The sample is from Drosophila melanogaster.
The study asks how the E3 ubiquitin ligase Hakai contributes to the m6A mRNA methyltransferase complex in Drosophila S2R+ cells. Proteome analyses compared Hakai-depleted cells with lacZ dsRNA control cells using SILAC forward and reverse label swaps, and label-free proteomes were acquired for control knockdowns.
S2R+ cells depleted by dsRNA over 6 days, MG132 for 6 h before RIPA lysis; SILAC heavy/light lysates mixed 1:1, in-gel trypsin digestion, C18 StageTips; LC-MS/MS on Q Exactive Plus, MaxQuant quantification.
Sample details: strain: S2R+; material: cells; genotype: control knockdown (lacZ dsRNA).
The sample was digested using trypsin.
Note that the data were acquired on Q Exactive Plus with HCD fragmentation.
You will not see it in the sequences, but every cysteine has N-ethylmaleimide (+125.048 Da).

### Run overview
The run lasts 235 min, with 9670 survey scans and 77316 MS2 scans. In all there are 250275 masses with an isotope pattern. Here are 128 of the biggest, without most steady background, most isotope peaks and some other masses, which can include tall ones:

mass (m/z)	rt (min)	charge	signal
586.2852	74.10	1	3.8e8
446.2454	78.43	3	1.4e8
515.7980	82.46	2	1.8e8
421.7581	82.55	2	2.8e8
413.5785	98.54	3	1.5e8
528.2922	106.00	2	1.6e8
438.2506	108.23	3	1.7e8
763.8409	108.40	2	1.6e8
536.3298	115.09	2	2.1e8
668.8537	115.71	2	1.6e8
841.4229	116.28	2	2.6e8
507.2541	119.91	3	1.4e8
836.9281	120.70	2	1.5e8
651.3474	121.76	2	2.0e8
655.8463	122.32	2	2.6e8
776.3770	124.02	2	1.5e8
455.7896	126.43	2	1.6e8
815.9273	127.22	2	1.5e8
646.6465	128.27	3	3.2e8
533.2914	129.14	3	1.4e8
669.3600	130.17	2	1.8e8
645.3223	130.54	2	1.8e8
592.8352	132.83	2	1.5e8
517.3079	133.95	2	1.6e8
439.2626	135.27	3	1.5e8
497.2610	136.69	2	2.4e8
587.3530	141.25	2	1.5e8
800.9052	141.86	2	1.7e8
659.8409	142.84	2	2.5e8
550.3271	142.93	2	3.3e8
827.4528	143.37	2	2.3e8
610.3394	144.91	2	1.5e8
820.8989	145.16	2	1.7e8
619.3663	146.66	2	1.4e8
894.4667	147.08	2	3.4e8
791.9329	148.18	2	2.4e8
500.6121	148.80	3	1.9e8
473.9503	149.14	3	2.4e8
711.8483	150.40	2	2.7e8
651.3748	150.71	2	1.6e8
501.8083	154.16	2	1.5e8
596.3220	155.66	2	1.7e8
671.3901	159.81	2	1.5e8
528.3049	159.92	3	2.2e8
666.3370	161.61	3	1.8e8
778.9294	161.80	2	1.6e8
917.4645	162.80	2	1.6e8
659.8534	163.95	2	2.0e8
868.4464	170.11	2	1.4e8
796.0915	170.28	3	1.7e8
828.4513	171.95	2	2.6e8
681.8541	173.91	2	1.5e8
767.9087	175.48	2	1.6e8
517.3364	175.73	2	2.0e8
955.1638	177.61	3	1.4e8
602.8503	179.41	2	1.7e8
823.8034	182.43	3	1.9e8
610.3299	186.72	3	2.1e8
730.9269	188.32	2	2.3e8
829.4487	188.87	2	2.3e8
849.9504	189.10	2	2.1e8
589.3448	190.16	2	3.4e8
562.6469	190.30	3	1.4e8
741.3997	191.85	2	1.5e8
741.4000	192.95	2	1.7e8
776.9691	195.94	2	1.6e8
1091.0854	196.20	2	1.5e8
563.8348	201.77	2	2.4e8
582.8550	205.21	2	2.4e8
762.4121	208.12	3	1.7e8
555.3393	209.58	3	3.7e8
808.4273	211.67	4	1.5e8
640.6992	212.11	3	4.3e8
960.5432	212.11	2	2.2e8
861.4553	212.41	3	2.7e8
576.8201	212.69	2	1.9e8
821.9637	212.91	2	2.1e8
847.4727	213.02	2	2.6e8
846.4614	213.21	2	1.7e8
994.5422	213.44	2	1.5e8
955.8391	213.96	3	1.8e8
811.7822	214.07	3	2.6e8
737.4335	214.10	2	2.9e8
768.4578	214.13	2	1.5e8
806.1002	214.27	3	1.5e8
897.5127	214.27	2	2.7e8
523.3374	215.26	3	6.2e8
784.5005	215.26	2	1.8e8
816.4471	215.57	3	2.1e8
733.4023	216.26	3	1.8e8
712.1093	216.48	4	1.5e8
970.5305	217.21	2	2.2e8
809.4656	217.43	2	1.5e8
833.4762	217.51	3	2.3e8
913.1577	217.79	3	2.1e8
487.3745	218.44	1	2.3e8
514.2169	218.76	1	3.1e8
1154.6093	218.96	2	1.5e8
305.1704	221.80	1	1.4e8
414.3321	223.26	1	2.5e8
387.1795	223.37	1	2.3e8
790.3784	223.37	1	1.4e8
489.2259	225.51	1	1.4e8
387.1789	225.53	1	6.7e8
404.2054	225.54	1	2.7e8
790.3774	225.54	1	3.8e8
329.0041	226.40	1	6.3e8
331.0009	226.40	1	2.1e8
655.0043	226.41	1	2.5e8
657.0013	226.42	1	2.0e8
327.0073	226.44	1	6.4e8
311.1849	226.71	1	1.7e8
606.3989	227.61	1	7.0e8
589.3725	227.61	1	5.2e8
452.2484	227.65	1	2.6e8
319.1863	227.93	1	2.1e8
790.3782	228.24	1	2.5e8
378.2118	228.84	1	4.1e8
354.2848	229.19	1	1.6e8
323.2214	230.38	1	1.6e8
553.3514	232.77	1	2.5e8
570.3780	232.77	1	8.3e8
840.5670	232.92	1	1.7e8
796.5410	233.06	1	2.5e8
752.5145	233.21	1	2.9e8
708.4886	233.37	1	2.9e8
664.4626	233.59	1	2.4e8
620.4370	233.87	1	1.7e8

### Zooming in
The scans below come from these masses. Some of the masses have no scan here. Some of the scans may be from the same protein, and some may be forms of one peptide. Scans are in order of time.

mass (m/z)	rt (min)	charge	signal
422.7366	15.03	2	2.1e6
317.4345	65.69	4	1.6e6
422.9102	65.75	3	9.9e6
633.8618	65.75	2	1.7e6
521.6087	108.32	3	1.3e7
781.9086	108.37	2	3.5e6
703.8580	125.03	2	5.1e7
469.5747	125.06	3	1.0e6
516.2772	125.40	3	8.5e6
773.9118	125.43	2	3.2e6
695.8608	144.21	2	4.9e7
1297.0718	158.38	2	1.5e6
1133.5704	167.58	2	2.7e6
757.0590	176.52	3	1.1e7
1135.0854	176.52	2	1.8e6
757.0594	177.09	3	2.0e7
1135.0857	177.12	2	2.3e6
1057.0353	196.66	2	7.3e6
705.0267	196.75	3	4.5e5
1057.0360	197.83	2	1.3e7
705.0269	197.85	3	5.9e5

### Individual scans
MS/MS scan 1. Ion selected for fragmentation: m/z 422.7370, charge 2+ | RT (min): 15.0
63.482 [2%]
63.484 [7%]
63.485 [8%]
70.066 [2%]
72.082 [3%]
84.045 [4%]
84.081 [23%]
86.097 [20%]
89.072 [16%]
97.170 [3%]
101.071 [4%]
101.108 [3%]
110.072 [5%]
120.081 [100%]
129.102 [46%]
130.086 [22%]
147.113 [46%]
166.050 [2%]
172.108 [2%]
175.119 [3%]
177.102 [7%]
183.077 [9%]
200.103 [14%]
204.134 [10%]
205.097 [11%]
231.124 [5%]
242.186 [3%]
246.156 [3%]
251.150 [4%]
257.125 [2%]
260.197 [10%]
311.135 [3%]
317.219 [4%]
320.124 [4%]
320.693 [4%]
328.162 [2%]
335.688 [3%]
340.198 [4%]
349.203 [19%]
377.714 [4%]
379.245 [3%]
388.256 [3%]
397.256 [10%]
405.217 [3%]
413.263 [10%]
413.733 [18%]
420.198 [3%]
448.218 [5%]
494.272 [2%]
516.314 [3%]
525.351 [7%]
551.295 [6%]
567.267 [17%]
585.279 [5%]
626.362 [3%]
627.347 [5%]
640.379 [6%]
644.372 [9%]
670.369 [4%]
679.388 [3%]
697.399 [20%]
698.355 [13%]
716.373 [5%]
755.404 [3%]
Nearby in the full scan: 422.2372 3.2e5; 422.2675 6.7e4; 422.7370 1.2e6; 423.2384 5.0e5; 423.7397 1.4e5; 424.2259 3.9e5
Identified fragments: [(147.113, "y1+ +K"), (260.197, "y2+ +I"), (397.256, "y3+ +H"), (525.351, "y4+ +K"), (640.379, "y5+ +D"), (320.693, "y5++"), (697.399, "y6+ +G"), (349.203, "y6++"), (205.097, "b2+ +FG"), (320.124, "b3+ +D"), (448.218, "b4+ +K"), (585.279, "b5+ +H"), (129.102, "y1-H2O+"), (130.086, "y1-NH3+"), (242.186, "y2-H2O+"), (379.245, "y3-H2O+"), (679.388, "y6-H2O+"), (340.198, "y6-H2O++"), (567.267, "b5-H2O+"), (177.102, "a2+"), (413.733, "parent-H2O++"), (251.150, "internal HI"), (494.272, "internal DKHI"), (84.081, "Imm-K-NH3"), (86.097, "Imm-L/I"), (101.108, "Imm-K"), (110.072, "Imm-H"), (120.081, "Imm-F")]
Peptide call: FGDKHIK - 99%
From: Filamin-A (cher, Q9VEN1)

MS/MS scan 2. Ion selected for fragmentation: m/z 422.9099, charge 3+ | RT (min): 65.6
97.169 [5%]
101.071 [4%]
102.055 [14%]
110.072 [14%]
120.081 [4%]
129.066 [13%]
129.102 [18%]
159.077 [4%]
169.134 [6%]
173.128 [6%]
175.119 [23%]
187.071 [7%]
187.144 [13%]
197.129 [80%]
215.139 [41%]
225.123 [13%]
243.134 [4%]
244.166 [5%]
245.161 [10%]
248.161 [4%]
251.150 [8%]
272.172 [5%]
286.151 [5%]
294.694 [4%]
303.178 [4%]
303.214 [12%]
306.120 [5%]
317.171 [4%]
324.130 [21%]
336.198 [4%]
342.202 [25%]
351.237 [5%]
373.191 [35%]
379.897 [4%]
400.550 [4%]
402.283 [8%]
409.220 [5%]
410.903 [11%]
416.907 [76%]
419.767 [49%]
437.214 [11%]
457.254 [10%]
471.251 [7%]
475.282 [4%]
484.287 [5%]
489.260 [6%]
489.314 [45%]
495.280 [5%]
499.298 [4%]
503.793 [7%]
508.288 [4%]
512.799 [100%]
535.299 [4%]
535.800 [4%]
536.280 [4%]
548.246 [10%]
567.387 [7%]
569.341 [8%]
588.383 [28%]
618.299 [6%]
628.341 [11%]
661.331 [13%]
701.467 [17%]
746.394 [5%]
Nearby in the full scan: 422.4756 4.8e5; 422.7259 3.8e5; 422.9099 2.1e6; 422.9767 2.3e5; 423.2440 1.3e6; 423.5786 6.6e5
Identified fragments: [(175.119, "y1+ +R"), (303.214, "y2+ +K"), (402.283, "y3+ +V"), (489.314, "y4+ +S"), (245.161, "y4++"), (588.383, "y5+ +V"), (294.694, "y5++"), (701.467, "y6+ +L"), (351.237, "y6++"), (419.767, "y7++ +H"), (484.287, "y8++ +E"), (512.799, "y9++ +G"), (342.202, "y9+++"), (569.341, "y10++ +I"), (379.897, "y10+++"), (243.134, "b2+ +EI"), (475.282, "y8-H2O++"), (503.793, "y9-H2O++"), (225.123, "b2-H2O+"), (548.246, "b5-H2O+"), (661.331, "b6-H2O+"), (102.055, "a1+"), (215.139, "a2+"), (416.907, "parent-H2O+++"), (159.077, "internal GE-CO"), (187.071, "internal GE"), (251.150, "internal HL"), (306.120, "internal GEH-H2O"), (324.130, "internal GEH"), (437.214, "internal IGEH"), (110.072, "Imm-H")]
Peptide call: EIGEHLVSVKR - 99%
From: Filamin-A (cher, Q9VEN1)

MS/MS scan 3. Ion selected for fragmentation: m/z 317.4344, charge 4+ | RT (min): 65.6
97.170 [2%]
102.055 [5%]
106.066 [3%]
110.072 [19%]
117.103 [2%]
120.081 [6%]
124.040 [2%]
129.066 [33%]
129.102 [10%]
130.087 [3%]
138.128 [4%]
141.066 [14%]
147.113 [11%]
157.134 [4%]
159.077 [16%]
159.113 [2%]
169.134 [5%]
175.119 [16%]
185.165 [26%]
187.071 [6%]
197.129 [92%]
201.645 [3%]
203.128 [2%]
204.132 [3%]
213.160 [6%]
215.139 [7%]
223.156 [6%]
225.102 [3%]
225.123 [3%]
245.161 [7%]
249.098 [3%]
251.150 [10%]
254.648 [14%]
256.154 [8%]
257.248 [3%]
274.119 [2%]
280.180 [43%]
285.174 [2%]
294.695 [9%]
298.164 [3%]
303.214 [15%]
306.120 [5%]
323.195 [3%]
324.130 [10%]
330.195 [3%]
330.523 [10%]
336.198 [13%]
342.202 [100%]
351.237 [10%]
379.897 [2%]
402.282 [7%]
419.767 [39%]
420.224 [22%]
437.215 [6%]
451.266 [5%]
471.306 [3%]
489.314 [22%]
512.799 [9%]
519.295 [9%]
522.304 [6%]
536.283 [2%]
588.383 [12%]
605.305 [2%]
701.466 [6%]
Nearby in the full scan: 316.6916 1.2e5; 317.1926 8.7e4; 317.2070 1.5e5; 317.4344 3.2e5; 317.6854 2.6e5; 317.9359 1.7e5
Same neutral mass as scan 2, at another charge and at about the same time. The peaks in common include scan 2's y5+, y5++, y6+, y6++, y7++, y9++, y9+++ and y10+++.
Identified fragments: [(175.119, "y1+ +R"), (303.214, "y2+ +K"), (402.282, "y3+ +V"), (201.645, "y3++"), (489.314, "y4+ +S"), (245.161, "y4++"), (588.383, "y5+ +V"), (294.695, "y5++"), (701.466, "y6+ +L"), (351.237, "y6++"), (419.767, "y7++ +H"), (280.180, "y7+++"), (323.195, "y8+++ +E"), (512.799, "y9++ +G"), (342.202, "y9+++"), (379.897, "y10+++ +I"), (285.174, "y10++++"), (471.306, "y4-H2O+"), (225.123, "b2-H2O+"), (102.055, "a1+"), (215.139, "a2+"), (159.077, "internal GE-CO"), (185.165, "internal LV-CO"), (187.071, "internal GE"), (213.160, "internal LV"), (223.156, "internal HL-CO"), (251.150, "internal HL"), (306.120, "internal GEH-H2O"), (324.130, "internal GEH"), (437.215, "internal IGEH"), (110.072, "Imm-H")]
Peptide call: EIGEHLVSVKR - 99%
From: Filamin-A (cher, Q9VEN1)

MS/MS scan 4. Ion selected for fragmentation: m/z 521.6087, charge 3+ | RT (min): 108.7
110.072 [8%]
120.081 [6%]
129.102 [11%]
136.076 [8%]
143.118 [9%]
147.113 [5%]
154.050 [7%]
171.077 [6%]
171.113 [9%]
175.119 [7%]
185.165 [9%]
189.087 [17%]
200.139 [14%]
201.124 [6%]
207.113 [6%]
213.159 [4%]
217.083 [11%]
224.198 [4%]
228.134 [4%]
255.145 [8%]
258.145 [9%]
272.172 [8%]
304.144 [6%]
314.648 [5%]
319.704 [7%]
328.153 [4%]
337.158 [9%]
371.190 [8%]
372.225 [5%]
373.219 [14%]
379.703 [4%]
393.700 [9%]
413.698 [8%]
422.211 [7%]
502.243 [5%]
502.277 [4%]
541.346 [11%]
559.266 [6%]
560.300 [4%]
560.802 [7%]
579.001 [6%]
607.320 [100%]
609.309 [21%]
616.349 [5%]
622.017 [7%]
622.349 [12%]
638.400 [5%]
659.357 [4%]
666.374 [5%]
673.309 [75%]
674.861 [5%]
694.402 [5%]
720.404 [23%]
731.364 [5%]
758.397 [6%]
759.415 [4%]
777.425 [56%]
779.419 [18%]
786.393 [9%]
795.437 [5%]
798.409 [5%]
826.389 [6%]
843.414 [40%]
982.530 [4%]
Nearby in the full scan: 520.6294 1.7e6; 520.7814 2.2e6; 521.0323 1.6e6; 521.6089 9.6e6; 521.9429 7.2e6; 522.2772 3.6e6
Identified fragments: [(175.119, "y1+ +R"), (272.172, "y2+ +P"), (373.219, "y3+ +T"), (607.320, "y5+ +SF"), (720.404, "y6+ +I"), (777.425, "y7+ +G"), (304.144, "b2+ +RM[Oxidation]"), (502.243, "b4+ +PT"), (559.266, "b5+ +G"), (673.309, "b6+ +N"), (337.158, "b6++"), (786.393, "b7+ +I"), (393.700, "b7++"), (843.414, "b8+ +G"), (422.211, "b8++"), (255.145, "y2-NH3+"), (502.277, "y4-H2O+"), (759.415, "y7-H2O+"), (609.309, "b6-CH4SO+"), (328.153, "b6-H2O++"), (779.419, "b8-CH4SO+"), (826.389, "b8-NH3+"), (413.698, "b8-NH3++"), (758.397, "a7+"), (143.118, "internal IG-CO"), (171.113, "internal IG"), (200.139, "internal NI-CO"), (201.124, "internal IS"), (228.134, "internal NI"), (258.145, "internal GIS"), (120.081, "Imm-F")]
Peptide call: RM[Oxidation]PTGNIGISFTPR - 99%
From: Filamin-A (cher, Q9VEN1)

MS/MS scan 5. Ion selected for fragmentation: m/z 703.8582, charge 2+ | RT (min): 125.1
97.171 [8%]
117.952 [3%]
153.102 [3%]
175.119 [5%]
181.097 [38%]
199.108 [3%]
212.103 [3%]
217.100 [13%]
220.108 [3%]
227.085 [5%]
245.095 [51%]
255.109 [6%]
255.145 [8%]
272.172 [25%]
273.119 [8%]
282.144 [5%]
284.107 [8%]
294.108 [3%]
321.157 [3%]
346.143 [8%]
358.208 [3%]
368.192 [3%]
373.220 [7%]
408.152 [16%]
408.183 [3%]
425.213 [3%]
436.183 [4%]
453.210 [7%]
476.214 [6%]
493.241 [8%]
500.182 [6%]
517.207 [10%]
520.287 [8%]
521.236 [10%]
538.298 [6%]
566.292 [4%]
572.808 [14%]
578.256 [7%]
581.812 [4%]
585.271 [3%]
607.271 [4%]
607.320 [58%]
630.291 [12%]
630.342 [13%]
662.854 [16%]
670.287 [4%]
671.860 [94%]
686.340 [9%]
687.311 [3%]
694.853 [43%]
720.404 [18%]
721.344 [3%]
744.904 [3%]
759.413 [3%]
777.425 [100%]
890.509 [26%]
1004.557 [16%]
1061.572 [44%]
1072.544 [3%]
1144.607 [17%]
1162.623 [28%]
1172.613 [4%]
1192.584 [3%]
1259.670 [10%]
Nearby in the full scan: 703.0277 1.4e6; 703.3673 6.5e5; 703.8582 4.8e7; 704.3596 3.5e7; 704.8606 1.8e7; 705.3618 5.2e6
Compared with scan 4, the neutral mass is about 156.10 Da lighter. Recurring here: that scan's y1+, y2+, y3+, y5+, y6+ and y7+. Moved by the same mass: that scan's b4+ to 346.143 (b3+ here), b6+ to 517.207 (b5+ here), b7+ to 630.291 (b6+ here), b8+ to 687.311 (b7+ here).
Identified fragments: [(175.119, "y1+ +R"), (272.172, "y2+ +P"), (373.220, "y3+ +T"), (520.287, "y4+ +F"), (607.320, "y5+ +S"), (720.404, "y6+ +I"), (777.425, "y7+ +G"), (890.509, "y8+ +I"), (1004.557, "y9+ +N"), (1061.572, "y10+ +G"), (1162.623, "y11+ +T"), (581.812, "y11++"), (1259.670, "y12+ +P"), (630.342, "y12++"), (245.095, "b2+ +M[Oxidation]P"), (346.143, "b3+ +T"), (517.207, "b5+ +GN"), (630.291, "b6+ +I"), (687.311, "b7+ +G"), (255.145, "y2-NH3+"), (759.413, "y7-H2O+"), (1144.607, "y11-H2O+"), (572.808, "y11-H2O++"), (181.097, "b2-CH4SO+"), (227.085, "b2-H2O+"), (282.144, "b3-CH4SO+"), (453.210, "b5-CH4SO+"), (500.182, "b5-NH3+"), (566.292, "b6-CH4SO+"), (670.287, "b7-NH3+"), (217.100, "a2+"), (671.860, "parent-CH4SO++"), (694.853, "parent-H2O++"), (199.108, "internal PT"), (255.109, "internal TGN-H2O"), (273.119, "internal TGN")]
Peptide call: M[Oxidation]PTGNIGISFTPR - 99%
From: Filamin-A (cher, Q9VEN1)

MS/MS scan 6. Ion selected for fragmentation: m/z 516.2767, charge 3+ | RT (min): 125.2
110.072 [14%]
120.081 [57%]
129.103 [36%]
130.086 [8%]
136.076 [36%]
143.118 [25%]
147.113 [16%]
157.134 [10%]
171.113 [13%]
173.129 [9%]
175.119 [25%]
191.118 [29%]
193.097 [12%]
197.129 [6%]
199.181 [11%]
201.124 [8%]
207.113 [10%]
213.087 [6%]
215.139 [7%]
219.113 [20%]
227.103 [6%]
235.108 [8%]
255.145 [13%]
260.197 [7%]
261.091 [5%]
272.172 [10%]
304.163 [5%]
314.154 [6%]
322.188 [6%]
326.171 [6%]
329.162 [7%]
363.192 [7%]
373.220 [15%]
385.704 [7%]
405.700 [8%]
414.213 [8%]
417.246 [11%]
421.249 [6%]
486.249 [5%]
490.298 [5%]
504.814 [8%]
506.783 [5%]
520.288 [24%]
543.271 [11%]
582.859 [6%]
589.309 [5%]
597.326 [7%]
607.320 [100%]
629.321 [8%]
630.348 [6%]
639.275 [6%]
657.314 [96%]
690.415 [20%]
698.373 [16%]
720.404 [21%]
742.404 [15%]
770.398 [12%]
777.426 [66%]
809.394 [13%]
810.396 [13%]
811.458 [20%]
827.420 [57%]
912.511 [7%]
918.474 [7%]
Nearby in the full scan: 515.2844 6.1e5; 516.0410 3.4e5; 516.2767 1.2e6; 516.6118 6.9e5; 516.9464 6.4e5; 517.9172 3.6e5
Compared with scan 4, the neutral mass is about 16.00 Da lighter. Shared peaks include scan 4's y1+, y2+, y3+, y5+, y6+ and y7+. Moved by the same mass, divided by the ion's charge: that scan's b4+ to 486.249, b5+ to 543.271, b6+ to 657.314, b6++ to 329.162, b7+ to 770.398.
Identified fragments: [(175.119, "y1+ +R"), (272.172, "y2+ +P"), (373.220, "y3+ +T"), (520.288, "y4+ +F"), (607.320, "y5+ +S"), (304.163, "y5++"), (720.404, "y6+ +I"), (777.426, "y7+ +G"), (630.348, "y12++"), (486.249, "b4+"), (543.271, "b5+ +G"), (657.314, "b6+ +N"), (329.162, "b6++"), (770.398, "b7+ +I"), (385.704, "b7++"), (827.420, "b8+ +G"), (414.213, "b8++"), (255.145, "y2-NH3+"), (589.309, "y5-H2O+"), (810.396, "b8-NH3+"), (405.700, "b8-NH3++"), (629.321, "b12-H2O++"), (742.404, "a7+"), (143.118, "internal IG-CO"), (171.113, "internal IG"), (173.129, "internal IS-CO"), (201.124, "internal IS"), (207.113, "internal SF-CO"), (235.108, "internal SF"), (120.081, "Imm-F")]
Peptide call: RMPTGNIGISFTPR - 99%
From: Filamin-A (cher, Q9VEN1)

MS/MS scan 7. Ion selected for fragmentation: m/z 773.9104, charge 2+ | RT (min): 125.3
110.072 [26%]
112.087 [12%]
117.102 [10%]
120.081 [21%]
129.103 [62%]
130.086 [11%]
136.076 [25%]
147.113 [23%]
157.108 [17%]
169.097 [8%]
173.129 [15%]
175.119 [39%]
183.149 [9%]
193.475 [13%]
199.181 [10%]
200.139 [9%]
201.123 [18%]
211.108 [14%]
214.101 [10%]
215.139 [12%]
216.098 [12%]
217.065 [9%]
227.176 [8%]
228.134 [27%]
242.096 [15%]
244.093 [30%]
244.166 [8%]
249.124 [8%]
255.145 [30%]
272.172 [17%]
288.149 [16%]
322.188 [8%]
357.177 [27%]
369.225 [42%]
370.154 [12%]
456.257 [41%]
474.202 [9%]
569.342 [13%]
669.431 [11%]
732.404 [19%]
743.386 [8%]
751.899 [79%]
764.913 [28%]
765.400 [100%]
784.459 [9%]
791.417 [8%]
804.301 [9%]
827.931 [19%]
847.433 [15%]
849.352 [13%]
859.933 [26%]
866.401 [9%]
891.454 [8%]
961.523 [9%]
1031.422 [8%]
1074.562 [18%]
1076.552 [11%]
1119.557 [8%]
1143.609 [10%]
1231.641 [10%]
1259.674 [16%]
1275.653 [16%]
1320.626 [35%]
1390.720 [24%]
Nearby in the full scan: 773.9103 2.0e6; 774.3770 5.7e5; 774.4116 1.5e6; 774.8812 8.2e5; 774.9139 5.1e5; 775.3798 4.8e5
Against scan 4, the neutral mass is about 16.00 Da lighter. The peaks in common include that scan's y1+ and y2+. Shifted by that mass: scan 4's b2+ to 288.149.
Identified fragments: [(175.119, "y1+ +R"), (272.172, "y2+ +P"), (1259.674, "y12+"), (1390.720, "y13+ +M"), (288.149, "b2+ +RM"), (1275.653, "b12+"), (157.108, "y1-H2O+"), (255.145, "y2-NH3+"), (764.913, "parent-H2O++"), (765.400, "parent-NH3++"), (112.087, "Imm-R-NH3"), (120.081, "Imm-F")]
Peptide call: RMPTGNIGISFTPR - 90%
From: Filamin-A (cher, Q9VEN1)

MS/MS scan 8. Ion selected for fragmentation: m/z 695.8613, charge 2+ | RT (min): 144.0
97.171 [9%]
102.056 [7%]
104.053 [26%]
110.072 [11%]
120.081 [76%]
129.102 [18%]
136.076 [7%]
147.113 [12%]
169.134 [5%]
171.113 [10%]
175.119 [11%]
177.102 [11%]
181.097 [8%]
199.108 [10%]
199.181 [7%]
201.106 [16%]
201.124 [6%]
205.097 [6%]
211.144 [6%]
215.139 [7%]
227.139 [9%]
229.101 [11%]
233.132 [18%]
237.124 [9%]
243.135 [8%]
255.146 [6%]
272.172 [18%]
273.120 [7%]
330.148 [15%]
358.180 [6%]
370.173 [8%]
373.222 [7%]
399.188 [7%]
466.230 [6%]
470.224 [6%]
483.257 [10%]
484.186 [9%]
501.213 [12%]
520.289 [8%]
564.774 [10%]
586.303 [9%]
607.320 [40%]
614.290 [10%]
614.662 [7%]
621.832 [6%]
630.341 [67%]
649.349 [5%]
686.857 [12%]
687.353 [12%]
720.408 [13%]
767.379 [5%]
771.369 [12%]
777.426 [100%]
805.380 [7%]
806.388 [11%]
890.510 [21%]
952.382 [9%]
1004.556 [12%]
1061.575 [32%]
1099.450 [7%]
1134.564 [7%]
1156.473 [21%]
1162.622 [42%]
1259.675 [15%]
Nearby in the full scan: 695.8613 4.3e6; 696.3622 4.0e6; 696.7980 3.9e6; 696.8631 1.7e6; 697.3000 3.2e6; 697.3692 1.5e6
Compared with scan 5, the neutral mass is about 15.99 Da lighter. Shared peaks include scan 5's y6+, y7+, y8+, y9+, y10+, y11+, y12+ and y12++. Moved by the same mass: scan 5's b2+ to 229.101, b3+ to 330.148, b5+ to 501.213.
Identified fragments: [(175.119, "y1+ +R"), (272.172, "y2+ +P"), (373.222, "y3+ +T"), (520.289, "y4+ +F"), (607.320, "y5+ +S"), (720.408, "y6+ +I"), (777.426, "y7+ +G"), (890.510, "y8+ +I"), (1004.556, "y9+ +N"), (1061.575, "y10+ +G"), (1162.622, "y11+ +T"), (1259.675, "y12+ +P"), (630.341, "y12++"), (229.101, "b2+ +MP"), (330.148, "b3+ +T"), (501.213, "b5+ +GN"), (255.146, "y2-NH3+"), (621.832, "y12-NH3++"), (484.186, "b5-NH3+"), (767.379, "b8-NH3+"), (201.106, "a2+"), (686.857, "parent-H2O++"), (687.353, "parent-NH3++"), (171.113, "internal IG"), (181.097, "internal PT-H2O"), (199.108, "internal PT"), (201.124, "internal IS"), (273.120, "internal TGN"), (370.173, "internal PTGN"), (483.257, "internal PTGNI"), (104.053, "Imm-M"), (120.081, "Imm-F")]
Peptide call: MPTGNIGISFTPR - 99%
From: Filamin-A (cher, Q9VEN1)

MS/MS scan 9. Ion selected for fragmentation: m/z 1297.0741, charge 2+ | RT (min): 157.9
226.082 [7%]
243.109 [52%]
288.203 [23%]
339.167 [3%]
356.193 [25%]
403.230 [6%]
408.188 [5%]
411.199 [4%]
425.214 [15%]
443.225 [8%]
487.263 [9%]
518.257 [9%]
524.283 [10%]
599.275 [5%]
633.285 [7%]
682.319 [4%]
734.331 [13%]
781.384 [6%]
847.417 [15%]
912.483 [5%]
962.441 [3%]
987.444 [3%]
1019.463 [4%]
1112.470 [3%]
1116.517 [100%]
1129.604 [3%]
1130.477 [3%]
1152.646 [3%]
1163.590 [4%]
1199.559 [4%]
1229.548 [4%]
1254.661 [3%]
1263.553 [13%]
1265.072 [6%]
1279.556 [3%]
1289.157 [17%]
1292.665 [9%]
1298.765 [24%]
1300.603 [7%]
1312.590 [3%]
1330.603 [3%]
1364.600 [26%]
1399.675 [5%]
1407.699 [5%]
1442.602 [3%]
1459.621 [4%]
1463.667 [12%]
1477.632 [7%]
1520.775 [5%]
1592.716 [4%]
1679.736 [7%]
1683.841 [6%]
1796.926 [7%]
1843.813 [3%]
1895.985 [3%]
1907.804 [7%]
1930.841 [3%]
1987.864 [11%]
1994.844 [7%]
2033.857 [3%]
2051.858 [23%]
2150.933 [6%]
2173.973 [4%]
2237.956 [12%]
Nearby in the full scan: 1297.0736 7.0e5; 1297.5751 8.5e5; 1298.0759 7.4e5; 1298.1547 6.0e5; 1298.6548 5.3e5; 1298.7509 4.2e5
Identified fragments: [(288.203, "y2+ +LR"), (403.230, "y3+ +D"), (518.257, "y4+ +D"), (633.285, "y5+ +D"), (734.331, "y6+ +T"), (847.417, "y7+ +I"), (962.441, "y8+ +D"), (1019.463, "y9+ +G"), (1116.517, "y10+ +P"), (1263.553, "y11+ +M[Oxidation]"), (1364.600, "y12+ +T"), (1463.667, "y13+ +V"), (1592.716, "y14+ +E"), (1679.736, "y15+ +S"), (1907.804, "y16+ +C"), (1994.844, "y17+ +S"), (2051.858, "y18+ +G"), (2150.933, "y19+ +V"), (2237.956, "y20+ +S"), (243.109, "b2+ +NQ"), (356.193, "b3+ +I"), (443.225, "b4+ +S"), (1130.477, "b10+"), (1229.548, "b11+ +V"), (1330.603, "b12+ +T"), (1477.632, "b13+ +M[Oxidation]"), (1199.559, "y11-CH4SO+"), (1300.603, "y12-CH4SO+"), (1399.675, "y13-CH4SO+"), (1843.813, "y16-CH4SO+"), (1930.841, "y17-CH4SO+"), (1987.864, "y18-CH4SO+"), (2033.857, "y18-H2O+"), (226.082, "b2-NH3+"), (339.167, "b3-NH3+"), (425.214, "b4-H2O+"), (524.283, "b5-H2O+"), (1112.470, "b10-H2O+"), (1312.590, "b12-H2O+"), (1459.621, "b13-H2O+"), (1265.072, "parent-CH4SO++")]
Peptide call: NQISVGSCSEVTM[Oxidation]PGDITDDDLR - 99%
From: Filamin-A (cher, Q9VEN1)

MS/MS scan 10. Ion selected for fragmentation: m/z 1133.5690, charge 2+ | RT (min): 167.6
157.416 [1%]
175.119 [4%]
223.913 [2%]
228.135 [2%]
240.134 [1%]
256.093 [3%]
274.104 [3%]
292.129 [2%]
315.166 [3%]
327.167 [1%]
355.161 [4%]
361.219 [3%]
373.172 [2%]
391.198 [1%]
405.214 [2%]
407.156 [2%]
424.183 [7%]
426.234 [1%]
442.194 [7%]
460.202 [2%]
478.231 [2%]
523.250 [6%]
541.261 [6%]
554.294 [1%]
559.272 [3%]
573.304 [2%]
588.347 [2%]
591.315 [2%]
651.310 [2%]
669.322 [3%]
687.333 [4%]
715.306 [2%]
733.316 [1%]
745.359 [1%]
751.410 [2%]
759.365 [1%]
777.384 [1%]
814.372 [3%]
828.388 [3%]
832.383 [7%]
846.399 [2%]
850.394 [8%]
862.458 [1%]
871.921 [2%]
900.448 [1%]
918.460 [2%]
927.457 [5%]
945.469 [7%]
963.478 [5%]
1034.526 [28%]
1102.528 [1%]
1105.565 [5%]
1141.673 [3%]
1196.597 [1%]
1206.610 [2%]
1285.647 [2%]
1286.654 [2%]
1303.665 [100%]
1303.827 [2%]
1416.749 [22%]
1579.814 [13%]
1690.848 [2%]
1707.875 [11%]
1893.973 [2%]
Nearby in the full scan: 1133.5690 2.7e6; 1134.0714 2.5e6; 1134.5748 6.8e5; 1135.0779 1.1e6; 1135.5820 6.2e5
Identified fragments: [(175.119, "y1+ +R"), (361.219, "y3+ +SV"), (588.347, "y5+ +QV"), (751.410, "y6+ +Y"), (1034.526, "y9+ +PGE"), (1105.565, "y10+ +A"), (1206.610, "y11+ +T"), (1303.665, "y12+ +P"), (1416.749, "y13+ +L"), (1579.814, "y14+ +Y"), (1707.875, "y15+ +Q"), (1893.973, "y17+ +SV"), (274.104, "b3+ +DGT"), (373.172, "b4+ +V"), (460.202, "b5+ +S"), (559.272, "b6+ +V"), (687.333, "b7+ +Q"), (850.394, "b8+ +Y"), (963.478, "b9+ +L"), (1285.647, "y12-H2O+"), (1690.848, "y15-NH3+"), (256.093, "b3-H2O+"), (355.161, "b4-H2O+"), (442.194, "b5-H2O+"), (541.261, "b6-H2O+"), (669.322, "b7-H2O+"), (832.383, "b8-H2O+"), (945.469, "b9-H2O+"), (228.135, "internal VQ"), (292.129, "internal QY"), (315.166, "internal SVQ"), (327.167, "internal TAPG"), (391.198, "internal VQY"), (405.214, "internal QYL"), (478.231, "internal SVQY"), (1286.654, "y12-H2O+ isotope")]
Peptide call: DGTVSVQYLPTAPGEYQVSVR - 99%
From: Filamin-A (cher, Q9VEN1)

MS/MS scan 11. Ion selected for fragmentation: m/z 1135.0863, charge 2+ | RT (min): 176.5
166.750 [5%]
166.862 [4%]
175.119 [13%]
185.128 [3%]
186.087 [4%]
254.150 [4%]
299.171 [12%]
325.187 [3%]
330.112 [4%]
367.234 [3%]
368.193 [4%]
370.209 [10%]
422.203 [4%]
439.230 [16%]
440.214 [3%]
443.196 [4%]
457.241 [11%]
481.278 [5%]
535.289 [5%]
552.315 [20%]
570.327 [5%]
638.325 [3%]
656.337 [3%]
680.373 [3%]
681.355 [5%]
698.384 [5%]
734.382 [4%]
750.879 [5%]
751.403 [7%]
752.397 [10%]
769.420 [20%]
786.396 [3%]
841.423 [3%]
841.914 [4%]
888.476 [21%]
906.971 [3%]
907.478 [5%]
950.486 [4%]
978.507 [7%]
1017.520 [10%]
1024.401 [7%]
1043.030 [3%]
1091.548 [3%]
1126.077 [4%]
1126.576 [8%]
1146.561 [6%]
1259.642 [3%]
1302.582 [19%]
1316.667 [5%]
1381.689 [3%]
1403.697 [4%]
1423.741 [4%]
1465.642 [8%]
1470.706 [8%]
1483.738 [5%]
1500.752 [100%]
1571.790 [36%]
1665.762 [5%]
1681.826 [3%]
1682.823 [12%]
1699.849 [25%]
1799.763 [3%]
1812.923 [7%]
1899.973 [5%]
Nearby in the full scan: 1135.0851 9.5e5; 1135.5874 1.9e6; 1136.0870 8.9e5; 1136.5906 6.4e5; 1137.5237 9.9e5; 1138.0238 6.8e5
Identified fragments: [(175.119, "y1+ +R"), (888.476, "y6+"), (1017.520, "y7+ +E"), (1146.561, "y8+ +E"), (1259.642, "y9+ +L"), (1316.667, "y10+ +G"), (1403.697, "y11+ +S"), (1500.752, "y12+ +P"), (750.879, "y12++"), (1571.790, "y13+ +A"), (786.396, "y13++"), (1699.849, "y14+ +Q"), (1812.923, "y15+ +I"), (906.971, "y15++"), (1899.973, "y16+ +S"), (950.486, "y16++"), (1043.030, "y18++ +NA"), (185.128, "b2+ +AL"), (299.171, "b3+ +N"), (370.209, "b4+ +A"), (457.241, "b5+ +S"), (570.327, "b6+ +I"), (698.384, "b7+ +Q"), (769.420, "b8+ +A"), (1381.689, "b14+"), (1483.738, "y12-NH3+"), (1681.826, "y14-H2O+"), (1682.823, "y14-NH3+"), (841.423, "y14-H2O++"), (841.914, "y14-NH3++"), (439.230, "b5-H2O+"), (440.214, "b5-NH3+"), (552.315, "b6-H2O+"), (680.373, "b7-H2O+"), (681.355, "b7-NH3+"), (751.403, "b8-H2O+"), (752.397, "b8-NH3+"), (1126.077, "parent-H2O++"), (1126.576, "parent-NH3++"), (186.087, "internal NA"), (907.478, "y15++ isotope")]
Peptide call: ALNASIQAPSGLEEPCFLKR - 99%
From: Filamin-A (cher, Q9VEN1)

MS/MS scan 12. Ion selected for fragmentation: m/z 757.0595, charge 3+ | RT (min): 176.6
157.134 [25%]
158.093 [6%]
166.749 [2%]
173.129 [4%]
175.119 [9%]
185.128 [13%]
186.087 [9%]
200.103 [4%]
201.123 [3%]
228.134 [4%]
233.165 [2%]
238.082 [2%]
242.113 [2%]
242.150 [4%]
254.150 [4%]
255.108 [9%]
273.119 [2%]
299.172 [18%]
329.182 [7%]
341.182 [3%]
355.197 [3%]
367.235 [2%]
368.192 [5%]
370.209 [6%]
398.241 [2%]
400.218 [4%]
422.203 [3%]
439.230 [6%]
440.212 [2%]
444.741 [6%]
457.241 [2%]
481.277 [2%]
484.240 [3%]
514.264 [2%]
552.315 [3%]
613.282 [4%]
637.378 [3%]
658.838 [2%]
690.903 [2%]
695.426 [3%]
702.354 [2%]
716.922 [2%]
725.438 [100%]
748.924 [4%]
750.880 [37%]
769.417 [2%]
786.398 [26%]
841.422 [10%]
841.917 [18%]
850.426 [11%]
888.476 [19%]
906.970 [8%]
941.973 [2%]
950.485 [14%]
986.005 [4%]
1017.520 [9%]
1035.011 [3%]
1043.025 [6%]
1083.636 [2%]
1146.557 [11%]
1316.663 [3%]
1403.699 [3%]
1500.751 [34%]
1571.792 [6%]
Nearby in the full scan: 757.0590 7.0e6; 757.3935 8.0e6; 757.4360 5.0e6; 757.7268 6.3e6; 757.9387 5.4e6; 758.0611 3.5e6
Same neutral mass as scan 11, at another charge and at about the same time. Shared peaks include that scan's y11+, y12+, y12++, y13+, y13++, y15++, y16++ and y18++.
Identified fragments: [(175.119, "y1+ +R"), (888.476, "y6+"), (444.741, "y6++"), (1017.520, "y7+ +E"), (1146.557, "y8+ +E"), (1316.663, "y10+ +GL"), (658.838, "y10++"), (1403.699, "y11+ +S"), (702.354, "y11++"), (1500.751, "y12+ +P"), (750.880, "y12++"), (1571.792, "y13+ +A"), (786.398, "y13++"), (850.426, "y14++ +Q"), (906.970, "y15++ +I"), (950.485, "y16++ +S"), (986.005, "y17++ +A"), (1043.025, "y18++ +N"), (185.128, "b2+ +AL"), (299.172, "b3+ +N"), (370.209, "b4+ +A"), (457.241, "b5+ +S"), (769.417, "b8+ +IQA"), (158.093, "y1-NH3+"), (841.422, "y14-H2O++"), (841.917, "y14-NH3++"), (941.973, "y16-NH3++"), (439.230, "b5-H2O+"), (440.212, "b5-NH3+"), (552.315, "b6-H2O+"), (157.134, "a2+"), (173.129, "internal SI-CO"), (186.087, "internal NA"), (200.103, "internal QA"), (201.123, "internal SI"), (228.134, "internal LN"), (242.113, "internal PSG"), (242.150, "internal IQ"), (255.108, "internal NAS-H2O"), (273.119, "internal NAS"), (329.182, "internal SIQ"), (355.197, "internal PSGL"), (400.218, "internal ASIQ"), (484.240, "internal PSGLE"), (613.282, "internal PSGLEE")]
Peptide call: ALNASIQAPSGLEEPCFLKR - 99%
From: Filamin-A (cher, Q9VEN1)

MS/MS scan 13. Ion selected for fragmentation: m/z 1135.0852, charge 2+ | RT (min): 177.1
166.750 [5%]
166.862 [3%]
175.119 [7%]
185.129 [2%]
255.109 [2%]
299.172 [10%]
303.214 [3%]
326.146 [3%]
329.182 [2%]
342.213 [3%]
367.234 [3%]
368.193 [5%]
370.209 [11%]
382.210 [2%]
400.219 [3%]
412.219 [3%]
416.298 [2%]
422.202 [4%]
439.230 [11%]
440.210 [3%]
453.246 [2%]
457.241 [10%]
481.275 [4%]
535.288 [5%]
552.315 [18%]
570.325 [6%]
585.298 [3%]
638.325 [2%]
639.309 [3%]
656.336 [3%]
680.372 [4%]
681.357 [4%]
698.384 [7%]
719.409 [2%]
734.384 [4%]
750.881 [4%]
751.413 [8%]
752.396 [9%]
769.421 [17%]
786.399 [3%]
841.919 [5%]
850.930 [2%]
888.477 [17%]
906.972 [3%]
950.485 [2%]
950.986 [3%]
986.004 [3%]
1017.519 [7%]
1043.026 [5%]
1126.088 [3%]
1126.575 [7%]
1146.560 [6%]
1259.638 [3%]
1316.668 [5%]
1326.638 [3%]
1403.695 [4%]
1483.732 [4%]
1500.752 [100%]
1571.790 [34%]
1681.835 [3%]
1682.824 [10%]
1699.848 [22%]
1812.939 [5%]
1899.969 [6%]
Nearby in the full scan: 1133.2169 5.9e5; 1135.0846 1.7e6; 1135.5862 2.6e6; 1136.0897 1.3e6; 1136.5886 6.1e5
The same neutral mass as scan 12, at another charge and at about the same time. The peaks in common include that scan's y12+, y12++, y13+, y13++, y15++, y16++, y17++ and y18++.
Identified fragments: [(175.119, "y1+ +R"), (303.214, "y2+ +K"), (416.298, "y3+ +L"), (888.477, "y6+ +PCF"), (1017.519, "y7+ +E"), (1146.560, "y8+ +E"), (1259.638, "y9+ +L"), (1316.668, "y10+ +G"), (1403.695, "y11+ +S"), (1500.752, "y12+ +P"), (750.881, "y12++"), (1571.790, "y13+ +A"), (786.399, "y13++"), (1699.848, "y14+ +Q"), (1812.939, "y15+ +I"), (906.972, "y15++"), (1899.969, "y16+ +S"), (950.485, "y16++"), (986.004, "y17++ +A"), (1043.026, "y18++ +N"), (185.129, "b2+ +AL"), (299.172, "b3+ +N"), (370.209, "b4+ +A"), (457.241, "b5+ +S"), (570.325, "b6+ +I"), (698.384, "b7+ +Q"), (769.421, "b8+ +A"), (1483.732, "y12-NH3+"), (1681.835, "y14-H2O+"), (1682.824, "y14-NH3+"), (841.919, "y14-NH3++"), (439.230, "b5-H2O+"), (440.210, "b5-NH3+"), (552.315, "b6-H2O+"), (680.372, "b7-H2O+"), (681.357, "b7-NH3+"), (751.413, "b8-H2O+"), (752.396, "b8-NH3+"), (342.213, "a4+"), (1126.088, "parent-H2O++"), (1126.575, "parent-NH3++"), (329.182, "internal SIQ"), (400.219, "internal ASIQ"), (950.986, "y16++ isotope")]
Peptide call: ALNASIQAPSGLEEPCFLKR - 99%
From: Filamin-A (cher, Q9VEN1)

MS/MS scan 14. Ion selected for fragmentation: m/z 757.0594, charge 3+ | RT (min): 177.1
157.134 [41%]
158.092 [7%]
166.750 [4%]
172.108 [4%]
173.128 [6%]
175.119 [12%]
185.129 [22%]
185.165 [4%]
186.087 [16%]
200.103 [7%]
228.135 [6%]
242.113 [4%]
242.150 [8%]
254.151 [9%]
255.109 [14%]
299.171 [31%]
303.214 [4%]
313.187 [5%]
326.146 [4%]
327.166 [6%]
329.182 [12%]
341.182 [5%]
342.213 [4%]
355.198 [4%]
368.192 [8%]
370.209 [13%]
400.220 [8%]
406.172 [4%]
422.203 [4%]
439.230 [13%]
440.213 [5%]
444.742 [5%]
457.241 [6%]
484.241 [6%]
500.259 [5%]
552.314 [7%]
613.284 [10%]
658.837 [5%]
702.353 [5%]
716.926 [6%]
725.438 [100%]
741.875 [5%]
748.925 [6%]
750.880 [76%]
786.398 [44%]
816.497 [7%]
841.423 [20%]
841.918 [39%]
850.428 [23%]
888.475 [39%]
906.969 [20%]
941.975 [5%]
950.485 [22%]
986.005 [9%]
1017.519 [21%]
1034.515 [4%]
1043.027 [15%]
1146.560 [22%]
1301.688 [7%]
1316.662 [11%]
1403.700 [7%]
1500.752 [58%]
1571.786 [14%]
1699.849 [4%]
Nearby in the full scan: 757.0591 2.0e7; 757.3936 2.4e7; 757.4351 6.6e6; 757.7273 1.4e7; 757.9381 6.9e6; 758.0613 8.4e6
The same precursor as scan 12 and at about the same time. Recurring here: scan 12's y12++, y13+, y13++, y14++, y15++, y16++, y17++ and y18++.
Identified fragments: [(175.119, "y1+ +R"), (303.214, "y2+ +K"), (888.475, "y6+"), (444.742, "y6++"), (1017.519, "y7+ +E"), (1146.560, "y8+ +E"), (1316.662, "y10+ +GL"), (658.837, "y10++"), (1403.700, "y11+ +S"), (702.353, "y11++"), (1500.752, "y12+ +P"), (750.880, "y12++"), (1571.786, "y13+ +A"), (786.398, "y13++"), (1699.849, "y14+ +Q"), (850.428, "y14++"), (906.969, "y15++ +I"), (950.485, "y16++ +S"), (986.005, "y17++ +A"), (1043.027, "y18++ +N"), (185.129, "b2+ +AL"), (299.171, "b3+ +N"), (370.209, "b4+ +A"), (457.241, "b5+ +S"), (158.092, "y1-NH3+"), (500.259, "y7-H2O++"), (741.875, "y12-H2O++"), (841.423, "y14-H2O++"), (841.918, "y14-NH3++"), (941.975, "y16-NH3++"), (1034.515, "y18-NH3++"), (439.230, "b5-H2O+"), (440.213, "b5-NH3+"), (552.314, "b6-H2O+"), (157.134, "a2+"), (342.213, "a4+"), (172.108, "internal QA-CO"), (186.087, "internal NA"), (200.103, "internal QA"), (228.135, "internal LN"), (242.113, "internal PSG"), (242.150, "internal IQ"), (313.187, "internal IQA"), (329.182, "internal SIQ"), (355.198, "internal PSGL"), (400.220, "internal ASIQ"), (484.241, "internal PSGLE"), (613.284, "internal PSGLEE")]
Peptide call: ALNASIQAPSGLEEPCFLKR - 99%
From: Filamin-A (cher, Q9VEN1)

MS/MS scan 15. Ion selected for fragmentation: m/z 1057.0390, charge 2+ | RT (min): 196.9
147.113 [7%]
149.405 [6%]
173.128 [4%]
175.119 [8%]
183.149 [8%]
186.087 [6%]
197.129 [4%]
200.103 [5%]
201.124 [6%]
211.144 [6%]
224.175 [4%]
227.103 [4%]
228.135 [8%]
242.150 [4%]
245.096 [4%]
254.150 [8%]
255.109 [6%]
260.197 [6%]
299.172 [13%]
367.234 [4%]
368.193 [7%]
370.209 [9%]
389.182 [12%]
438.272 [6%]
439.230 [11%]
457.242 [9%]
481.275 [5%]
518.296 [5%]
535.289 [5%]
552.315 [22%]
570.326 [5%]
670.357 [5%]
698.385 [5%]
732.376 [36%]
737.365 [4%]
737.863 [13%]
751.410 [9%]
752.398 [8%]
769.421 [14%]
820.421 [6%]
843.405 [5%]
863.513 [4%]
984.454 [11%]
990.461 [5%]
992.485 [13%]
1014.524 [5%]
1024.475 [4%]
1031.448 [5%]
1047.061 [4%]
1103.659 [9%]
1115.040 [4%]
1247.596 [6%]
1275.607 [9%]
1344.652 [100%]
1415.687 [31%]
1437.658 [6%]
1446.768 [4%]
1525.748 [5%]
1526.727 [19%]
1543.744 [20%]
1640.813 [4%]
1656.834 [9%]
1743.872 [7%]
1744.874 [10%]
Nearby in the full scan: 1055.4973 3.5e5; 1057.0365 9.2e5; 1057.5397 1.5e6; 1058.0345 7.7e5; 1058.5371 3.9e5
Compared with scan 13, the neutral mass is about 156.09 Da lighter. The peaks in common include scan 13's b3+, b4+, b5+, b6+, b7+ and b8+. Shifted by that mass: that scan's y6+ to 732.376 (y5+ here), y8+ to 990.461 (y7+ here), y11+ to 1247.596 (y10+ here), y12+ to 1344.652 (y11+ here), y13+ to 1415.687 (y12+ here).
Identified fragments: [(147.113, "y1+ +K"), (260.197, "y2+ +L"), (732.376, "y5+ +PCF"), (990.461, "y7+ +EE"), (1247.596, "y10+ +SGL"), (1344.652, "y11+ +P"), (1415.687, "y12+ +A"), (1543.744, "y13+ +Q"), (1656.834, "y14+ +I"), (1743.872, "y15+ +S"), (299.172, "b3+ +ALN"), (370.209, "b4+ +A"), (457.242, "b5+ +S"), (570.326, "b6+ +I"), (698.385, "b7+ +Q"), (769.421, "b8+ +A"), (843.405, "y6-H2O+"), (1525.748, "y13-H2O+"), (1526.727, "y13-NH3+"), (439.230, "b5-H2O+"), (552.315, "b6-H2O+"), (751.410, "b8-H2O+"), (752.398, "b8-NH3+"), (173.128, "internal SI-CO"), (186.087, "internal NA"), (200.103, "internal QA"), (201.124, "internal SI"), (227.103, "internal EP"), (228.135, "internal LN"), (242.150, "internal IQ"), (1744.874, "y15+ isotope")]
Peptide call: ALNASIQAPSGLEEPCFLK - 99%
From: Filamin-A (cher, Q9VEN1)

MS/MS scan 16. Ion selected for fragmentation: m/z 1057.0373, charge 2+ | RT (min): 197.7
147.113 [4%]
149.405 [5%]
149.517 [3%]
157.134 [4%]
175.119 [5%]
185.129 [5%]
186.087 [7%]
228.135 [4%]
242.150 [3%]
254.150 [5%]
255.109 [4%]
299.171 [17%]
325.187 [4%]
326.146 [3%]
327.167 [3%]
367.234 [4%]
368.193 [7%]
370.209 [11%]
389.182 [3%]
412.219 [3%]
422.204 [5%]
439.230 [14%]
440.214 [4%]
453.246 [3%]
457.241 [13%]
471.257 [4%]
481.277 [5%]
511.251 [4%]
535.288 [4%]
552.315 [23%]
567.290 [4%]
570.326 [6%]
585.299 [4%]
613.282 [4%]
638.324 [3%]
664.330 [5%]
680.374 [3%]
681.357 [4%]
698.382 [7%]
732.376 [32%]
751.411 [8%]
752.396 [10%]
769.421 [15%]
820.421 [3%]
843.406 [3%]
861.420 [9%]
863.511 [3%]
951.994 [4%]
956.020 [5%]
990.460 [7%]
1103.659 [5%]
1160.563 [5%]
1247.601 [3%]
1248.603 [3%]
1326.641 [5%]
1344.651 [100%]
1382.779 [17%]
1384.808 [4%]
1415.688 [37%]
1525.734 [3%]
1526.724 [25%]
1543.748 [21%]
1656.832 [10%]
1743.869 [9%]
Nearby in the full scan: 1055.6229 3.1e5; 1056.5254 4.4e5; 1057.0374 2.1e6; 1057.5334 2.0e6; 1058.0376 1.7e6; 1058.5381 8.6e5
The same precursor as scan 15. The peaks in common include that scan's y5+, y7+, y10+, y11+, y12+, y13+, y14+ and y15+.
Identified fragments: [(147.113, "y1+ +K"), (732.376, "y5+"), (861.420, "y6+ +E"), (990.460, "y7+ +E"), (1160.563, "y9+ +GL"), (1247.601, "y10+ +S"), (1344.651, "y11+ +P"), (1415.688, "y12+ +A"), (1543.748, "y13+ +Q"), (1656.832, "y14+ +I"), (1743.869, "y15+ +S"), (185.129, "b2+ +AL"), (299.171, "b3+ +N"), (370.209, "b4+ +A"), (457.241, "b5+ +S"), (570.326, "b6+ +I"), (698.382, "b7+ +Q"), (769.421, "b8+ +A"), (843.406, "y6-H2O+"), (1326.641, "y11-H2O+"), (1525.734, "y13-H2O+"), (1526.724, "y13-NH3+"), (439.230, "b5-H2O+"), (440.214, "b5-NH3+"), (552.315, "b6-H2O+"), (680.374, "b7-H2O+"), (681.357, "b7-NH3+"), (751.411, "b8-H2O+"), (752.396, "b8-NH3+"), (157.134, "a2+"), (186.087, "internal NA"), (228.135, "internal LN"), (242.150, "internal IQ"), (613.282, "internal PSGLEE"), (1248.603, "y10+ isotope")]
Peptide call: ALNASIQAPSGLEEPCFLK - 99%
From: Filamin-A (cher, Q9VEN1)

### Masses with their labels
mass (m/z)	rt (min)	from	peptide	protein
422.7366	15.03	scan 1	FGDKHIK	cher
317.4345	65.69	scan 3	EIGEHLVSVKR	cher
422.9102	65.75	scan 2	EIGEHLVSVKR	cher
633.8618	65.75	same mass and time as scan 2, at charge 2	EIGEHLVSVKR	cher
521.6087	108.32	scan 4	RM[Oxidation]PTGNIGISFTPR	cher
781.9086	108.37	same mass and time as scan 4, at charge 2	RM[Oxidation]PTGNIGISFTPR	cher
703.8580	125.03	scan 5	M[Oxidation]PTGNIGISFTPR	cher
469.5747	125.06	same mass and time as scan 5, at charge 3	M[Oxidation]PTGNIGISFTPR	cher
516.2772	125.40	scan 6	RMPTGNIGISFTPR	cher
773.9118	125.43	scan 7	RMPTGNIGISFTPR	cher
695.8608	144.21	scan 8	MPTGNIGISFTPR	cher
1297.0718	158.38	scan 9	NQISVGSCSEVTM[Oxidation]PGDITDDDLR	cher
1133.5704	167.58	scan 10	DGTVSVQYLPTAPGEYQVSVR	cher
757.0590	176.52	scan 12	ALNASIQAPSGLEEPCFLKR	cher
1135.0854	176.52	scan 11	ALNASIQAPSGLEEPCFLKR	cher
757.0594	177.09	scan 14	ALNASIQAPSGLEEPCFLKR	cher
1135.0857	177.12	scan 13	ALNASIQAPSGLEEPCFLKR	cher
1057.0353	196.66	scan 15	ALNASIQAPSGLEEPCFLK	cher
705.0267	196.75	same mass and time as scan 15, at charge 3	ALNASIQAPSGLEEPCFLK	cher
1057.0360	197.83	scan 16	ALNASIQAPSGLEEPCFLK	cher
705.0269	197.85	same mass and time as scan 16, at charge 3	ALNASIQAPSGLEEPCFLK	cher

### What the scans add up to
- Scans 1, 2, 3, 4, 5, 6, 7, 8, 9, 10, 11, 12, 13, 14, 15 and 16: 8 peptides of Filamin-A (cher, Q9VEN1). These scans cover residues 1480-1507 and 1523-1589 of its 2210 residues.